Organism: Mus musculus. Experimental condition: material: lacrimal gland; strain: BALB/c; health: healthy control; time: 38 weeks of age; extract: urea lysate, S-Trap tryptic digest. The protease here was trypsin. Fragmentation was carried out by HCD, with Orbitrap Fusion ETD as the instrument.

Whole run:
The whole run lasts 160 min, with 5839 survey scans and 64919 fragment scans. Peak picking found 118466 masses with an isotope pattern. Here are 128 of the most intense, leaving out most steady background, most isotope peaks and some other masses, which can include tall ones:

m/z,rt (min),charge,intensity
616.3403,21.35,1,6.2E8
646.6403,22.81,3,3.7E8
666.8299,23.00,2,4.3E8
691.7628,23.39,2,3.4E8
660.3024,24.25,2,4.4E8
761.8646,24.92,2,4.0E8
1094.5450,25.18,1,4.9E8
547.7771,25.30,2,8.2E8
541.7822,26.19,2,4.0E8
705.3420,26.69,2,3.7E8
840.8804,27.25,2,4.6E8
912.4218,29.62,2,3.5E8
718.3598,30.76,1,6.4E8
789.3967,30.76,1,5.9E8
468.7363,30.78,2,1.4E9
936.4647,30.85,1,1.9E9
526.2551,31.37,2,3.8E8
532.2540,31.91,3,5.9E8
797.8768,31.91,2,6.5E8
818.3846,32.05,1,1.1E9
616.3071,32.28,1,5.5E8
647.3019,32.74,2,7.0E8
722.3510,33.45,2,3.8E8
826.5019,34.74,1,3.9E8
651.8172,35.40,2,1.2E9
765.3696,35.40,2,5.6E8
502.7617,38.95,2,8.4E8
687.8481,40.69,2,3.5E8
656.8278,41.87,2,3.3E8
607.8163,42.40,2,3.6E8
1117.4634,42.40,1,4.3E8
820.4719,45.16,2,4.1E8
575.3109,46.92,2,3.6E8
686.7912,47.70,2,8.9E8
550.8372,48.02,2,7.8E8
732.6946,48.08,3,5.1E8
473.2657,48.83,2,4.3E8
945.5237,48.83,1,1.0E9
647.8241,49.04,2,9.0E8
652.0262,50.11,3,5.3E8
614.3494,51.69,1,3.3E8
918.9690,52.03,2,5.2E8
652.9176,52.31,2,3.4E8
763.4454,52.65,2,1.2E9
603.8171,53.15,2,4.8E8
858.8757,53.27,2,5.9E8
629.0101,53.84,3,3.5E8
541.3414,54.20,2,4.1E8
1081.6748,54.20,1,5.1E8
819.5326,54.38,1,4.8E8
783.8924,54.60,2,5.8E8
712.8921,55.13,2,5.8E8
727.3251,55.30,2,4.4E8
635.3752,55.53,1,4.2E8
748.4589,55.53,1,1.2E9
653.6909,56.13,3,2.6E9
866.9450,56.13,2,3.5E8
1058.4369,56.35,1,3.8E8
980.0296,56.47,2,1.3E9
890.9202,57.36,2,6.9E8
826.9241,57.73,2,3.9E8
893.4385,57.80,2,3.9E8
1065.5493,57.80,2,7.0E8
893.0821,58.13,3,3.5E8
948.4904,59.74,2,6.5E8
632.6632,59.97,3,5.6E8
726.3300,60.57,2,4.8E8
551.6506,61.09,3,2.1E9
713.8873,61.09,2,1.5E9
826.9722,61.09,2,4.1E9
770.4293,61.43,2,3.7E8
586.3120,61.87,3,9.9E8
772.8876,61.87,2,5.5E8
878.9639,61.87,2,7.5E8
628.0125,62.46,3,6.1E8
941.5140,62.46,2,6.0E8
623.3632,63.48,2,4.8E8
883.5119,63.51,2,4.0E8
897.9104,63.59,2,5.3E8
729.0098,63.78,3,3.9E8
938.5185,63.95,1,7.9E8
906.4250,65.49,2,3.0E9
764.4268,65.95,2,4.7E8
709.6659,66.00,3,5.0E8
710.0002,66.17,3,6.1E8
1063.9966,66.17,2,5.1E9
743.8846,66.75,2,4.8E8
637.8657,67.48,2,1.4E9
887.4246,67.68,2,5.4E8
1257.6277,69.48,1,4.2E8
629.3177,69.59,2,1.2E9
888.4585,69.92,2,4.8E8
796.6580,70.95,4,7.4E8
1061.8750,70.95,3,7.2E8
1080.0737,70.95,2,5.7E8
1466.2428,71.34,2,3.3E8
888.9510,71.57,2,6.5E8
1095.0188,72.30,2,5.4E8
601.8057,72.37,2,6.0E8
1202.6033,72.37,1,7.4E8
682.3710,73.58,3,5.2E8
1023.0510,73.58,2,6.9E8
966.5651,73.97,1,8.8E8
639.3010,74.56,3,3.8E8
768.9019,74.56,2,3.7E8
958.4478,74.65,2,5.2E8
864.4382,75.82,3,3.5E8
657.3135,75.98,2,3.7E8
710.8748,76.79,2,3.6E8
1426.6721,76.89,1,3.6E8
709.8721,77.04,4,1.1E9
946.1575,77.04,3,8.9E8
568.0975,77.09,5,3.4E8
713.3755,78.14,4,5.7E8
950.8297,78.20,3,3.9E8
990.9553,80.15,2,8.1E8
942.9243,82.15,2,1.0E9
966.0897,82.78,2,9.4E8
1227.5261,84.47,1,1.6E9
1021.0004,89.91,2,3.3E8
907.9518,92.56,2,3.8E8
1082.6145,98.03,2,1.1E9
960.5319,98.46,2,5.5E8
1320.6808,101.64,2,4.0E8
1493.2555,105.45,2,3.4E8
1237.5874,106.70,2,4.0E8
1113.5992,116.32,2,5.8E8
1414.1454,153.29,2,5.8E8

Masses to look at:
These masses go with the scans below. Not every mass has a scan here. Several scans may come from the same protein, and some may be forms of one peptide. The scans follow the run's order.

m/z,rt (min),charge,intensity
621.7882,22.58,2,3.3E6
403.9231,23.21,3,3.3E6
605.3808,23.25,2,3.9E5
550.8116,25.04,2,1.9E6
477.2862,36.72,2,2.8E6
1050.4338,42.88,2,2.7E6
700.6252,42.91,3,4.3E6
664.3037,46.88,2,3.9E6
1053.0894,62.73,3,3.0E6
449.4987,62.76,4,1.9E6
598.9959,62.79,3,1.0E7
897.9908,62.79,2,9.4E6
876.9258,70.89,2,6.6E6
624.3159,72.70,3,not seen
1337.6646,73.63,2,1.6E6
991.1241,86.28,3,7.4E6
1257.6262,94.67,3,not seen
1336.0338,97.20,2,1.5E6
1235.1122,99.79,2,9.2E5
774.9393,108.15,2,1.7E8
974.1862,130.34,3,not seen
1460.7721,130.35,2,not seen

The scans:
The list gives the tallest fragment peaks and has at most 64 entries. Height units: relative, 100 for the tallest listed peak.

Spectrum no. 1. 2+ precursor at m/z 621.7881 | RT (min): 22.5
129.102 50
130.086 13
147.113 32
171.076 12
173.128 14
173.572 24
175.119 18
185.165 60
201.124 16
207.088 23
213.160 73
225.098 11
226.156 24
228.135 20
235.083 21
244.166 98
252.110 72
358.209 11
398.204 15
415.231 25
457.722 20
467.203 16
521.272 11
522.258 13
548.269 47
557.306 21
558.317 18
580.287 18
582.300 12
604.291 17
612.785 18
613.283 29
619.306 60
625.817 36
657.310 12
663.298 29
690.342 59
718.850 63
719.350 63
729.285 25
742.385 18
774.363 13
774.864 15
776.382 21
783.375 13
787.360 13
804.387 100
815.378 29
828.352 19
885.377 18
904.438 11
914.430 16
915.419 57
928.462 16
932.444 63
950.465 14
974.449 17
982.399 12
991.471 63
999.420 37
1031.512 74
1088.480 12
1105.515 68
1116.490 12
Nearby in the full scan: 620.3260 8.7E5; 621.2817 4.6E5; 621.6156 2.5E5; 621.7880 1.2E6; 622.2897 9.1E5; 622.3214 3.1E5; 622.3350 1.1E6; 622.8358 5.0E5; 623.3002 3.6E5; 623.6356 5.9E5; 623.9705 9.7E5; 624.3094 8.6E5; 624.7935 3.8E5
Peak labels: {"y1-H2O": 129.10, "y1-NH3": 130.09, "y1": 147.11, "y2-H2O": 226.16, "b2-NH3": 235.08, "y2": 244.17, "b2": 252.11, "y3": 358.21, "y4-NH3": 398.20, "y4": 415.23, "b4": 467.20, "b5": 580.29, "p-H2O++": 612.79, "p-NH3++": 613.28, "y6": 663.30, "b6": 729.29, "y7": 776.38, "b7": 828.35, "b8": 885.38, "y8": 904.44, "y9-NH3": 974.45, "b9-NH3": 982.40, "y9": 991.47, "b9": 999.42, "y10-NH3": 1088.48, "y10": 1105.52}
Proposed sequence: HNSQLC[Methylthio]VGNPK
Probability: 0.99
Next best: none in contention

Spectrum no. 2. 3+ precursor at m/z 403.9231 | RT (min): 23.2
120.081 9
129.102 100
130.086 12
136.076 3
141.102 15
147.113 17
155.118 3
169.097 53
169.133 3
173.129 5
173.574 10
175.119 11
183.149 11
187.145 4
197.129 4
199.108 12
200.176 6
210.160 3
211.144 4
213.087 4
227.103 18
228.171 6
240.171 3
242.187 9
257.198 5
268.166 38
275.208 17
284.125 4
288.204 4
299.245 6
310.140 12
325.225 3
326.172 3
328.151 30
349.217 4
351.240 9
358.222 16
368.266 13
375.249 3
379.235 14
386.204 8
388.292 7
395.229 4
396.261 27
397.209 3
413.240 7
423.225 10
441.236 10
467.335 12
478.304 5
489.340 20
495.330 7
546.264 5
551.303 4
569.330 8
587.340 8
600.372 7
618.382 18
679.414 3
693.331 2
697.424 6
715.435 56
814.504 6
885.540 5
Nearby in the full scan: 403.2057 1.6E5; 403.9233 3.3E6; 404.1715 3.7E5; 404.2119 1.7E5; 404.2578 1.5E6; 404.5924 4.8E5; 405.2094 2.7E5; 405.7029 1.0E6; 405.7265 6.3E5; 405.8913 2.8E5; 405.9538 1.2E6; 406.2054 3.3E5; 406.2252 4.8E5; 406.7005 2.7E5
Peak labels: {"y1-H2O": 129.10, "y1-NH3": 130.09, "y1": 147.11, "a2": 200.18, "b2-H2O": 210.16, "b2-NH3": 211.14, "b2": 228.17, "y2-H2O": 257.20, "internal-VPA": 268.17, "y2": 275.21, "internal-PET-H2O": 310.14, "b3": 325.23, "internal-VPE": 326.17, "internal-PET": 328.15, "y6-H2O++": 349.22, "y6++": 358.22, "a4": 368.27, "b4-NH3": 379.24, "y3": 388.29, "b4": 396.26, "internal-AVPE": 397.21, "internal-PETL": 441.24, "a5": 467.34, "b5-NH3": 478.30, "y4": 489.34, "b5": 495.33, "internal-PETLK": 569.33, "y5-H2O": 600.37, "y5": 618.38, "y6-H2O": 697.42, "y6": 715.44, "y7": 814.50, "y8": 885.54}
Proposed sequence: KVPAVPETLKK
Probability: 0.99
Next best: none in contention

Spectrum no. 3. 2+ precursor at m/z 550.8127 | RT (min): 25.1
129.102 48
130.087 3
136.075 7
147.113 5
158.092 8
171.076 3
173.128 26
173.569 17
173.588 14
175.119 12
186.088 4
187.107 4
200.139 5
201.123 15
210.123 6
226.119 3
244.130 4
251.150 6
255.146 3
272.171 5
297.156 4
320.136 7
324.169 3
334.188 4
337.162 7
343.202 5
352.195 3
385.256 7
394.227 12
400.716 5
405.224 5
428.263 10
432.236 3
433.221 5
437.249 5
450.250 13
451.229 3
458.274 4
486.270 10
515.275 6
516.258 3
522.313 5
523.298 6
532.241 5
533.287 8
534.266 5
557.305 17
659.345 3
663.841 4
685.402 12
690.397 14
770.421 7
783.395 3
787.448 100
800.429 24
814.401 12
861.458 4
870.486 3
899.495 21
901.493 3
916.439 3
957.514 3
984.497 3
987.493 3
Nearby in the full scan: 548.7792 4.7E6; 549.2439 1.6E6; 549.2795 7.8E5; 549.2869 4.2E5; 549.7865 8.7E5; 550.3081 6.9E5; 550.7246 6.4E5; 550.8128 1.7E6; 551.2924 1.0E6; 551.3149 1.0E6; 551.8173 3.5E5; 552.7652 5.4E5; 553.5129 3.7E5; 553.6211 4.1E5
Peak labels: {"a2": 158.09, "y1": 175.12, "b2": 186.09, "b3-NH3": 297.16, "y7++": 394.23, "y3-H2O": 405.22, "y8++": 458.27, "y6": 690.40, "y7-NH3": 770.42, "y7": 787.45}
Proposed sequence: NAKPPAVFTR
Probability: 0.95
Next best: none in contention
Looks chimeric with: SIVDKEGVPR (2+), giving b2 201.12, y2 272.17, y4 428.26, y5 557.31, y6 685.40, y7 800.43, y8 899.50

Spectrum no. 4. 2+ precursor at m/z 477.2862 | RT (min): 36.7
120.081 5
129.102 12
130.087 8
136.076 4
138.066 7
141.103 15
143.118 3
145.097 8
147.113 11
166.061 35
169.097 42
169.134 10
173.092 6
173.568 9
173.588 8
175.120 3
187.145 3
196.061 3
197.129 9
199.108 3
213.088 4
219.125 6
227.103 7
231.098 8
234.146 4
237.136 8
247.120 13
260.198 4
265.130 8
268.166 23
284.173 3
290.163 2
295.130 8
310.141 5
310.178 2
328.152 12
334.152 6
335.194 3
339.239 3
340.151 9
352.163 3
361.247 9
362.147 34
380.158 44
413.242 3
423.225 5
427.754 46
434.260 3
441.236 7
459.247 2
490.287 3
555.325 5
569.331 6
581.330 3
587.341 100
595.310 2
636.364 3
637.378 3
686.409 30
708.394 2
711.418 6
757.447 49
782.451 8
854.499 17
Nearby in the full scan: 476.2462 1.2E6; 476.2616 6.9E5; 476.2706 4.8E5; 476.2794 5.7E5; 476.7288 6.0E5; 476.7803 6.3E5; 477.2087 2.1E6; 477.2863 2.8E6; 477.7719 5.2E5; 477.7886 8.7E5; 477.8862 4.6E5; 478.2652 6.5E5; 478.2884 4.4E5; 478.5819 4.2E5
Peak labels: {"y1-H2O": 129.10, "y1-NH3": 130.09, "internal-PA-CO": 141.10, "y1": 147.11, "internal-PA": 169.10, "a2": 169.13, "b2": 197.13, "internal-PE-CO": 199.11, "internal-ET-H2O": 213.09, "internal-PE": 227.10, "internal-ET": 231.10, "y4-NH3++": 237.14, "y2": 260.20, "b3": 268.17, "internal-PET-H2O": 310.14, "internal-PET": 328.15, "y6-NH3++": 335.19, "y3": 361.25, "y8++": 427.75, "internal-PETL": 441.24, "y4": 490.29, "y5-H2O": 569.33, "y5": 587.34, "internal-PAVPET": 595.31, "y6": 686.41, "y7": 757.45, "y8": 854.50}
Proposed sequence: VPAVPETLK
Probability: 0.99
Next best: none in contention

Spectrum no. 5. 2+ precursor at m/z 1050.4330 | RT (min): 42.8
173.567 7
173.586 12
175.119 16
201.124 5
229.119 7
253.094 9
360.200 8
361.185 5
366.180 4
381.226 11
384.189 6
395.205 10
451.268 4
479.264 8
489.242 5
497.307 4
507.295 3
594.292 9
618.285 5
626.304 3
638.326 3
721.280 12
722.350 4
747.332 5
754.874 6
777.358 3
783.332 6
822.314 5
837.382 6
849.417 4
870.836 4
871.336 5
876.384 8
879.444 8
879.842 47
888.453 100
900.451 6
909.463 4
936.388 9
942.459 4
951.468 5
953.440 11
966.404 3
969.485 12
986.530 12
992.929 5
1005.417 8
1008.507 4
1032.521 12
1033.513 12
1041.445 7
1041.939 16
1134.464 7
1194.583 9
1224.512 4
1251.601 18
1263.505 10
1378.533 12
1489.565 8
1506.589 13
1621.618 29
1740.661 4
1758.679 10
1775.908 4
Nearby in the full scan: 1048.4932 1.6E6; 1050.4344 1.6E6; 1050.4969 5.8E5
Peak labels: {"y1": 175.12, "a2": 201.12, "b2": 229.12, "internal-HD": 253.09, "y3": 360.20, "internal-IHD": 366.18, "a4": 451.27, "b4": 479.26, "y4": 489.24, "b5": 594.29, "y5": 618.29, "b6": 722.35, "y6": 747.33, "b7": 837.38, "b14++": 870.84, "y14-NH3++": 871.34, "y7": 876.38, "y14++": 879.84, "y15++": 936.39, "y16++": 992.93, "y8": 1005.42, "p-H2O++": 1041.45, "p-NH3++": 1041.94, "y9": 1134.46, "b10": 1224.51, "y10": 1263.51, "y11": 1378.53, "y12-NH3": 1489.57, "y12": 1506.59, "y13": 1621.62, "b14": 1740.66, "y14": 1758.68}
Proposed sequence: DLIHDQDEEEEEEEGQR
Probability: 0.99
Next best: none in contention

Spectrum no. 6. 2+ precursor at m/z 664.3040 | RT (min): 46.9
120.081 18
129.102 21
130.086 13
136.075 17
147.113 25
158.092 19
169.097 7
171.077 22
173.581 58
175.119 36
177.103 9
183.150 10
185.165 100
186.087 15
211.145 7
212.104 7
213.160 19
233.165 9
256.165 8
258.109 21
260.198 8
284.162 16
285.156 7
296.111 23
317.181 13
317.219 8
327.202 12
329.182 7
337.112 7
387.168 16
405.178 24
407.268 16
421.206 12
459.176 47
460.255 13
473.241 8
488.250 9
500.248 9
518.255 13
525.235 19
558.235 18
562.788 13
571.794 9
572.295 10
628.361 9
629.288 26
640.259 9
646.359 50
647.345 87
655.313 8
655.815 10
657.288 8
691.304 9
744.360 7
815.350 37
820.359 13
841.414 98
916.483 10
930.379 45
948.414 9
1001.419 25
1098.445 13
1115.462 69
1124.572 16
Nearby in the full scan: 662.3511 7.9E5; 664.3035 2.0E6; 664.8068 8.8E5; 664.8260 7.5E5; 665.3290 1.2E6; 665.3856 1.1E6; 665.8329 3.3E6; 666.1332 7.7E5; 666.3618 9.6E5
Peak labels: {"y1-H2O": 129.10, "y1-NH3": 130.09, "immonium Y": 136.08, "y1": 147.11, "a2": 185.17, "b2": 213.16, "internal-GEA": 258.11, "internal-VNA": 285.16, "y2": 296.11, "b3": 327.20, "y3": 459.18, "y4": 558.24, "y5": 629.29, "p-H2O++": 655.31, "p-H2O++ iso1": 655.82, "y7": 815.35, "y8": 930.38, "y9": 1001.42, "y10-NH3": 1098.45, "y10": 1115.46}
Proposed sequence: LVNADGEAVYC[Methylthio]K
Probability: 0.99
Next best: none in contention

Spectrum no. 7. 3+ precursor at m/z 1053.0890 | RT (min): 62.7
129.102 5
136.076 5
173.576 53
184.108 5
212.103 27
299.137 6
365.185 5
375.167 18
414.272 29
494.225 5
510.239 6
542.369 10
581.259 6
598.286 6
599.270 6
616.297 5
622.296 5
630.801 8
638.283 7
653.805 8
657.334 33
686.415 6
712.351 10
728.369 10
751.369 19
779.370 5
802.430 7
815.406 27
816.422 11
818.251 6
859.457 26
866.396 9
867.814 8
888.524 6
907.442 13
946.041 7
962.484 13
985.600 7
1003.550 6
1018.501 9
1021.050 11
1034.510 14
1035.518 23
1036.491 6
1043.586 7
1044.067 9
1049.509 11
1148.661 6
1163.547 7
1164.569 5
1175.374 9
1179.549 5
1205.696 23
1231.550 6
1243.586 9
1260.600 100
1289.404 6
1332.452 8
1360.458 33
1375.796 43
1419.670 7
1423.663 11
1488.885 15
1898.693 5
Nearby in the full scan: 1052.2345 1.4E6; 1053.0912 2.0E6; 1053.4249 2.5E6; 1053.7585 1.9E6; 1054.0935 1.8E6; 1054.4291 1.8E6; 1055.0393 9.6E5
Peak labels: {"immonium Y": 136.08, "internal-PNS": 299.14, "internal-PNY": 375.17, "y11-NH3++": 622.30, "y11++": 630.80, "y5": 657.33, "y6": 728.37, "y7": 815.41, "b7": 818.25, "b16++": 867.81, "y8": 962.48, "y9": 1049.51, "y10": 1163.55, "b10": 1175.37, "y11-NH3": 1243.59, "y11": 1260.60, "b12": 1289.40, "b13": 1360.46, "y12": 1423.66}
Proposed sequence: DGPMC[Methylthio]MHDNQGGAPNYYPNSFSAPEQQR
Probability: 0.90
Next best: none in contention

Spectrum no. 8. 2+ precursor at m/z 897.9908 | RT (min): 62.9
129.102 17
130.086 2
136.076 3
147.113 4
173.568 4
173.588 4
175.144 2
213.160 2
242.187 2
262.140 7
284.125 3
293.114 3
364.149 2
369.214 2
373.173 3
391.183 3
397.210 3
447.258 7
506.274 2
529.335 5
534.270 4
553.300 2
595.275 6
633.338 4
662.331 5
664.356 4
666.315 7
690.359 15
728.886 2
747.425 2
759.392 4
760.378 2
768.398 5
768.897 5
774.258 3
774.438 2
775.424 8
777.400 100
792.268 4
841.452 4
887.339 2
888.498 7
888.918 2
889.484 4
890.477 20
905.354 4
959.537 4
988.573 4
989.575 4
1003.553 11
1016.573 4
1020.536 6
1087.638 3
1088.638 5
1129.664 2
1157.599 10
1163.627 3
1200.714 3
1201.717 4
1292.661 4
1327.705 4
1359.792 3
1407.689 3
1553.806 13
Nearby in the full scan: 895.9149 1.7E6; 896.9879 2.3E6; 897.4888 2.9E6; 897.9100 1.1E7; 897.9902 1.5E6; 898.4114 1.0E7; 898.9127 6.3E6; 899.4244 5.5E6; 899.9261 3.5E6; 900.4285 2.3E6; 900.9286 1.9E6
Peak labels: {"y1-H2O": 129.10, "y1-NH3": 130.09, "y1": 147.11, "b2": 242.19, "y2": 262.14, "internal-PEG": 284.13, "y3-H2O": 373.17, "y3": 391.18, "internal-PEGL": 397.21, "internal-PEGLH": 534.27, "y5": 595.28, "internal-PEGLHQ": 662.33, "y12++": 664.36, "y6": 666.32, "y14-H2O++": 768.40, "y14-NH3++": 768.90, "y14++": 777.40, "y15++": 841.45, "p-NH3++": 889.48, "y9": 1020.54, "y10": 1157.60, "b11": 1200.71, "b11 iso1": 1201.72, "y12": 1327.71, "y14": 1553.81}
Proposed sequence: LKPEGLHQLLAGFEDK
Probability: 0.99
Next best: none in contention
Looks chimeric with: YEAAGTLVTLSSAPTAIK (2+), giving b2 293.11, b3 364.15, y5 529.34, y8 774.44, y10 988.57, y11 1087.64

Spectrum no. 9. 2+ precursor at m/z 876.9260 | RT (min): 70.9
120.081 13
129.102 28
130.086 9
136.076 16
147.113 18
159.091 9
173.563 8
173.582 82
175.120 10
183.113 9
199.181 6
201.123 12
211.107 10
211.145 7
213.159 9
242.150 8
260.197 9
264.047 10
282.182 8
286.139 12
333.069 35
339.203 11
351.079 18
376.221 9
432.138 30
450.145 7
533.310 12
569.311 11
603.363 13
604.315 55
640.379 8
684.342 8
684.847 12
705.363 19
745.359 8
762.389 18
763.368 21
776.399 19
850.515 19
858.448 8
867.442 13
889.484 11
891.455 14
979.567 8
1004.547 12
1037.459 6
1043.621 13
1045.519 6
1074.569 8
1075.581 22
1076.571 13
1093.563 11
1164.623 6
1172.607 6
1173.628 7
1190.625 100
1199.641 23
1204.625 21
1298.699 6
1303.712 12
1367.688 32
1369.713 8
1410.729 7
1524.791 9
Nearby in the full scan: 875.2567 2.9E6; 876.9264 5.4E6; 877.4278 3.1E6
Peak labels: {"immonium F": 120.08, "y1-H2O": 129.10, "y1-NH3": 130.09, "y1": 147.11, "internal-LP": 211.15, "internal-VL": 213.16, "b2": 264.05, "b3-H2O": 333.07, "b3": 351.08, "y3": 376.22, "b4-H2O": 432.14, "b4": 450.15, "y5": 604.32, "y6": 705.36, "y7": 776.40, "y8": 889.48, "y10": 1093.56, "y11-H2O": 1172.61, "y11": 1190.63, "y12": 1303.71}
Proposed sequence: C[Methylthio]NSVLPGFIATPMTQK
Probability: 0.99
Next best: none in contention
Looks chimeric with: EVGVYEALKDDSWLK (2+), giving y2 260.20, b3 286.14, y4 533.31, y6 763.37, y7 891.46, y8 1004.55, y9 1075.58, y10 1204.63, y11 1367.69

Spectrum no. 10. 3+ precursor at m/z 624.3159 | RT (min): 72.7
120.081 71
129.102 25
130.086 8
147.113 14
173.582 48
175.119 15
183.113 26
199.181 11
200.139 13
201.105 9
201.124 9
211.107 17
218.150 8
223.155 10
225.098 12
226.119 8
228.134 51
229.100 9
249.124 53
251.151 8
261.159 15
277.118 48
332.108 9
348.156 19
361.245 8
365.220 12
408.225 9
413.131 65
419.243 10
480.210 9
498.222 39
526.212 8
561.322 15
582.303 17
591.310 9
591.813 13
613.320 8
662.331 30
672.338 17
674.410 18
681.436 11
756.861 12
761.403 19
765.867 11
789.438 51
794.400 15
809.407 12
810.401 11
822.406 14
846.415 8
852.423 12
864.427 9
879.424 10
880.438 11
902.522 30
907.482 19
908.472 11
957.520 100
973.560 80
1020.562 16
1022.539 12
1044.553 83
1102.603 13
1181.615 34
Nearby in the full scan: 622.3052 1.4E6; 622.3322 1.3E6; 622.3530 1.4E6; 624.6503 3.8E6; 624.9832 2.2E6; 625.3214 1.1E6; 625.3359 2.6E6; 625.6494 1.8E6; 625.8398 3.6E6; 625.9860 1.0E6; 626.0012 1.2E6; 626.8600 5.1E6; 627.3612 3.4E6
Peak labels: {"y1": 175.12, "a2": 200.14, "b2-NH3": 211.11, "b2": 228.13, "y3": 419.24, "y10-H2O++": 582.30, "y10++": 591.31, "y10++ iso1": 591.81, "y5": 662.33, "y13-H2O++": 756.86, "y6": 761.40, "y13++": 765.87, "y14++": 822.41, "y15++": 879.42, "y8": 957.52, "y9": 1044.55, "y10": 1181.62}
Proposed sequence: LNLSC[Methylthio]IHSPVVNELMR
Probability: 0.99
Next best: none in contention

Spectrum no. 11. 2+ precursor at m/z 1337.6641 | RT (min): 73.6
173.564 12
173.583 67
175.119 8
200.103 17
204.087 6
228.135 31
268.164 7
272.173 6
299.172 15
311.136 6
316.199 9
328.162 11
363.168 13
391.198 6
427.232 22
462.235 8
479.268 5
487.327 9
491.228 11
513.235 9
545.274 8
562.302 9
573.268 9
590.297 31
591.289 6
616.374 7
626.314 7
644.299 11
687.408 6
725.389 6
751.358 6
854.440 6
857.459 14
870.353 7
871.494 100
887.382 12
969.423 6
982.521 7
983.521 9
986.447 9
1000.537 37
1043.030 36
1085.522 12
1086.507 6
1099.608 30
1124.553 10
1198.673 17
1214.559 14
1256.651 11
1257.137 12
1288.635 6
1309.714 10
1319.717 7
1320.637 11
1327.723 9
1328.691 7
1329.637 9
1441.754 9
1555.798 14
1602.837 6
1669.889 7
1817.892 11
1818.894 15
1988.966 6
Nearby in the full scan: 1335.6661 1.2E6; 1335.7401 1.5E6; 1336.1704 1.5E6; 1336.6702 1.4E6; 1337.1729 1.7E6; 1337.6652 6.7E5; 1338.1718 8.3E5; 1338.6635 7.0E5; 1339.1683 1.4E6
Peak labels: {"internal-QA": 200.10, "b2": 228.14, "b3": 299.17, "internal-QAQ": 328.16, "internal-AQY": 363.17, "b4": 427.23, "y4": 487.33, "internal-QAQY": 491.23, "internal-PSAEQ": 513.24, "a5": 562.30, "b5-NH3": 573.27, "b5": 590.30, "y5": 616.37, "internal-PSAEQI": 626.31, "y6": 687.41, "b8": 857.46, "y8": 871.49, "y9-H2O": 982.52, "y9-NH3": 983.52, "y9": 1000.54, "y19++": 1043.03, "y10": 1099.61, "y20++": 1124.55, "y11": 1198.67, "y12-H2O": 1309.71, "y12": 1327.72, "b12-H2O": 1329.64, "y13": 1441.75, "y14": 1555.80, "y16": 1817.89, "y16 iso1": 1818.89}
Proposed sequence: VQAQYPGIC[Methylthio]INNEVVEPSAEQIVK
Probability: 0.99
Next best: none in contention

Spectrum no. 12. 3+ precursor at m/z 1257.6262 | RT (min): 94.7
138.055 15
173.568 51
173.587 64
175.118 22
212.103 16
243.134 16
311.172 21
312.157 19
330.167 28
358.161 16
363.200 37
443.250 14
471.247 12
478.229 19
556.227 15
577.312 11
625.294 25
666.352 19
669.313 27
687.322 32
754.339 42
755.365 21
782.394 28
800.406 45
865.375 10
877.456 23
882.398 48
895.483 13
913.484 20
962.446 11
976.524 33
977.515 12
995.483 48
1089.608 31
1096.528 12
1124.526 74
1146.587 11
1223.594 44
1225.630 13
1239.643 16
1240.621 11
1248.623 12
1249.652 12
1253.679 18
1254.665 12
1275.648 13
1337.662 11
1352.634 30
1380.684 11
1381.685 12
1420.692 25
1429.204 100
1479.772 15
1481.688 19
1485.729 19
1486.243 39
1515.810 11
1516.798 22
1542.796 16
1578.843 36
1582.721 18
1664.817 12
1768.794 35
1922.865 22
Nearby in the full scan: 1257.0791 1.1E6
Peak labels: {"y1": 175.12, "internal-PN": 212.10, "internal-EL": 243.13, "internal-VPN": 311.17, "b3-H2O": 312.16, "b3": 330.17, "internal-LED": 358.16, "y3": 363.20, "b4": 443.25, "internal-LEDL": 471.25, "y4": 478.23, "y5": 625.29, "b6-H2O": 669.31, "b6": 687.32, "y6": 754.34, "b7-H2O": 782.39, "b7": 800.41, "y7-NH3": 865.38, "y7": 882.40, "b16++": 895.48, "b8": 913.48, "y8": 995.48, "y19++": 1096.53, "y9": 1124.53, "y10": 1223.59, "b11": 1253.68, "y11": 1352.63, "y24++": 1380.68, "y25-NH3++": 1420.69, "y25++": 1429.20, "b13": 1479.77, "y12": 1481.69, "y26++": 1485.73, "y26++ iso1": 1486.24, "b14": 1578.84, "y13": 1582.72, "y15": 1768.79}
Proposed sequence: LSELEDLLPSRPEVPNVIGETEEVELQEFDSTR picked at isotope +1
Probability: 0.90
Next best: none in contention

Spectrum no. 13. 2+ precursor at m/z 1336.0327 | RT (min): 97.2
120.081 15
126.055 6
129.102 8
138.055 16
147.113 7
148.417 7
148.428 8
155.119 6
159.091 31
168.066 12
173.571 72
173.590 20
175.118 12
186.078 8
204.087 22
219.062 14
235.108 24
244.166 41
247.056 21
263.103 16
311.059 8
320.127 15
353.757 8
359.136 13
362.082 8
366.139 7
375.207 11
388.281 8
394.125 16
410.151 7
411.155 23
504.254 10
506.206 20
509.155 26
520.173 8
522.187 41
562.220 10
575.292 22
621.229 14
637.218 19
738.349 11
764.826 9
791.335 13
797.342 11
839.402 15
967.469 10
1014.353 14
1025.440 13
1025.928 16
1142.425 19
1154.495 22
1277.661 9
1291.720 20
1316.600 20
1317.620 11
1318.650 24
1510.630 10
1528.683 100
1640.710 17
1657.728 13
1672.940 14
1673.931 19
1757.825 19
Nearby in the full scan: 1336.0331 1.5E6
Peak labels: {"immonium F": 120.08, "y1-H2O": 129.10, "y1": 147.11, "immonium W": 159.09, "internal-PC[Methylthio]-CO": 219.06, "a2": 235.11, "y2": 244.17, "internal-PC[Methylthio]": 247.06, "b2": 263.10, "b3": 320.13, "internal-GWD": 359.14, "y3": 375.21, "internal-PC[Methylthio]F": 394.13, "y4": 504.25, "b4": 506.21, "internal-DPC[Methylthio]F": 509.16, "internal-PC[Methylthio]FQ": 522.19, "internal-PDGYE": 562.22, "y5": 575.29, "b5": 621.23, "y6": 738.35, "y13++": 764.83, "y7": 839.40, "y8": 967.47, "b8": 1014.35, "y17++": 1025.44, "b9": 1142.43, "y11": 1316.60, "y13-H2O": 1510.63, "y13": 1528.68}
Proposed sequence: DFGWDPC[Methylthio]FQPDGYEQTYAEMPK picked at isotope +1
Probability: 0.98
Next best: none in contention

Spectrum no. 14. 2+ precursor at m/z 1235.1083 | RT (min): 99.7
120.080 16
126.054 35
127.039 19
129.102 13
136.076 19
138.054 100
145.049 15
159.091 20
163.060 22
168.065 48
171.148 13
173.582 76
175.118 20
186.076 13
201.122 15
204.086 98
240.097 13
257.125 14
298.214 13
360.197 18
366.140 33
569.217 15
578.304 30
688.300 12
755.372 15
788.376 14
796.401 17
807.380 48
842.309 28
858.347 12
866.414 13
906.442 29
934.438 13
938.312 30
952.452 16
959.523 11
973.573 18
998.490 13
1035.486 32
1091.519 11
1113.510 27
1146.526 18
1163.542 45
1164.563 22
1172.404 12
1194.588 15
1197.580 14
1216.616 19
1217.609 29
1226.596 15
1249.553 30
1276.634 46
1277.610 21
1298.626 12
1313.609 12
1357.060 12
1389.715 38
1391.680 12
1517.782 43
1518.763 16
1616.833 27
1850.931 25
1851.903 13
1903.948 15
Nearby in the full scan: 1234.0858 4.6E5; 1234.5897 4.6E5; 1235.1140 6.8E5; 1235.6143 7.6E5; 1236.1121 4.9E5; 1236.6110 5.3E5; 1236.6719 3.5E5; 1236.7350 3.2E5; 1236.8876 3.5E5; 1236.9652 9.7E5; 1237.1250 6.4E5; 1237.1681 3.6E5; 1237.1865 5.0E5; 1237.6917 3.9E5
Peak labels: {"immonium F": 120.08, "y1": 175.12, "internal-AGQ": 257.13, "y3": 360.20, "y5": 578.30, "b6-H2O": 688.30, "y7": 807.38, "y8": 906.44, "b8-H2O": 934.44, "b8": 952.45, "y9": 1035.49, "y10-NH3": 1146.53, "y10": 1163.54, "p-NH3++": 1226.60, "y11": 1276.63, "y12": 1389.72, "y13": 1517.78, "y14": 1616.83, "y16": 1850.93}
Proposed sequence: FSQQQSFVQLLQEVNDFAGQR
Probability: 0.99
Next best: none in contention

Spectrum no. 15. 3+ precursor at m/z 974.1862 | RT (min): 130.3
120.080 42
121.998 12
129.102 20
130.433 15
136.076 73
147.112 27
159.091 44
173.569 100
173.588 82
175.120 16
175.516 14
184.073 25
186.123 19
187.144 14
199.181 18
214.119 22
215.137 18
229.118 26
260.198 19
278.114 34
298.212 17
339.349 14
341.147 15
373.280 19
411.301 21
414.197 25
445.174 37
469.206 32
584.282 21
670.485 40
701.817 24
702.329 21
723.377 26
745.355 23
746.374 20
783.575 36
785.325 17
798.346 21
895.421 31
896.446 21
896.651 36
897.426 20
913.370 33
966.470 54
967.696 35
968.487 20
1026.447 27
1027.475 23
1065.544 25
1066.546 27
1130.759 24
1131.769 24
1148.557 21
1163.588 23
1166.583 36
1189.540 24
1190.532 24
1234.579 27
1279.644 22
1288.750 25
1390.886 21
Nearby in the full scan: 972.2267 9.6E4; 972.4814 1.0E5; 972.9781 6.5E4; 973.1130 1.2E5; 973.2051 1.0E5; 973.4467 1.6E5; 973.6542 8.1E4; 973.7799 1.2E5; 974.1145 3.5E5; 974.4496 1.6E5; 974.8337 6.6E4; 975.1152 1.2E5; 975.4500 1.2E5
Peak labels: {"y1-H2O": 129.10, "immonium Y": 136.08, "y1": 147.11, "immonium W": 159.09, "y3++": 187.14, "y2": 260.20, "internal-ALL": 298.21, "internal-PDQ": 341.15, "y3": 373.28, "internal-LLAL": 411.30, "internal-NVEA": 414.20, "b3": 445.17, "internal-PDQQ": 469.21, "y6": 670.49, "internal-PDQQLY": 745.36, "y7": 783.58, "b6": 785.33, "y8": 896.65, "b7": 913.37, "y9": 967.70, "b8": 1026.45, "y10": 1130.76, "y10 iso1": 1131.77, "b9": 1189.54}
Proposed sequence: WEEPDQQLYNVEATSYALLALLLLK
Probability: 0.99
Next best: none in contention

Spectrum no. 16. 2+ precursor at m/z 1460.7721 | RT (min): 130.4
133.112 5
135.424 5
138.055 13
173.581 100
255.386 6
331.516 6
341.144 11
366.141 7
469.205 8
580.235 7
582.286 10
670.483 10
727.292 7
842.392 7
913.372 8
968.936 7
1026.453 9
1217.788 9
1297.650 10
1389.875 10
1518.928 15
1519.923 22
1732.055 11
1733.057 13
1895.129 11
The same neutral mass as scan 15, at another charge and at about the same time. Shared peaks include that scan's b7, b8 and y6.
Peak labels: {"internal-PDQ": 341.14, "internal-PDQQ": 469.21, "internal-PDQQL": 582.29, "y6": 670.48, "b7": 913.37, "b8": 1026.45, "y11": 1217.79, "y13": 1389.88, "y14": 1518.93, "y14 iso1": 1519.92}
Proposed sequence: WEEPDQQLYNVEATSYALLALLLLK
Probability: 0.90
Next best: none in contention

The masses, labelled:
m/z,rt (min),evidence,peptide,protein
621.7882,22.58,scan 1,HNSQLC[Methylthio]VGNPK,Cma1
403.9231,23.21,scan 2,KVPAVPETLKK,Rpl7
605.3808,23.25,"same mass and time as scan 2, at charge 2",KVPAVPETLKK,Rpl7
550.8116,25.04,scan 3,NAKPPAVFTR,Cma1
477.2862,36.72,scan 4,VPAVPETLK,Rpl7
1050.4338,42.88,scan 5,DLIHDQDEEEEEEEGQR,Nsfl1c
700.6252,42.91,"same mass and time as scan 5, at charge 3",DLIHDQDEEEEEEEGQR,Nsfl1c
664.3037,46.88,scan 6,LVNADGEAVYC[Methylthio]K,Cat
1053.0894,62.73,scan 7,DGPMC[Methylthio]MHDNQGGAPNYYPNSFSAPEQQR,Cat
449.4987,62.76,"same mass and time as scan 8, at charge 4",LKPEGLHQLLAGFEDK,Itpa
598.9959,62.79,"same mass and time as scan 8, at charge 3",LKPEGLHQLLAGFEDK,Itpa
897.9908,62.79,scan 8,LKPEGLHQLLAGFEDK,Itpa
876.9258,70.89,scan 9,C[Methylthio]NSVLPGFIATPMTQK,Hsd17b8
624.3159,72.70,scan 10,LNLSC[Methylthio]IHSPVVNELMR,Nop58
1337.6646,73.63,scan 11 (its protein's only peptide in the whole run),VQAQYPGIC[Methylthio]INNEVVEPSAEQIVK,Hnmt (rests on one peptide)
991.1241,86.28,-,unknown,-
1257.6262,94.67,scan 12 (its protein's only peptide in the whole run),LSELEDLLPSRPEVPNVIGETEEVELQEFDSTR picked at isotope +1,Dnaja2 (rests on one peptide)
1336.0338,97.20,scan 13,DFGWDPC[Methylthio]FQPDGYEQTYAEMPK picked at isotope +1,Itpa
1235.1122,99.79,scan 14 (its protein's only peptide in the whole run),FSQQQSFVQLLQEVNDFAGQR,Trip10 (rests on one peptide)
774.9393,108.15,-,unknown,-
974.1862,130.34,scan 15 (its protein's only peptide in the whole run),WEEPDQQLYNVEATSYALLALLLLK,C3 (rests on one peptide)
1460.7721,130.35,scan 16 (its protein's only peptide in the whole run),WEEPDQQLYNVEATSYALLALLLLK,C3 (rests on one peptide)

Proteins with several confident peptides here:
- Scans 1 and 3: 2 peptides of Chymase (Cma1, P21844). These scans cover residues 183-193 and 223-232 of its 247 residues.
- Scans 2 and 4: 2 peptides of Large ribosomal subunit protein uL30 (Rpl7, P14148). These scans cover residues 32-42 of its 270 residues.
- Scans 6 and 7: 2 peptides of Catalase (Cat, P24270). These scans cover residues 222-233 and 389-416 of its 527 residues.
- Scans 8 and 13: 2 peptides of Inosine triphosphate pyrophosphatase (Itpa, Q9D892). These scans cover residues 95-110 and 148-169 of its 198 residues.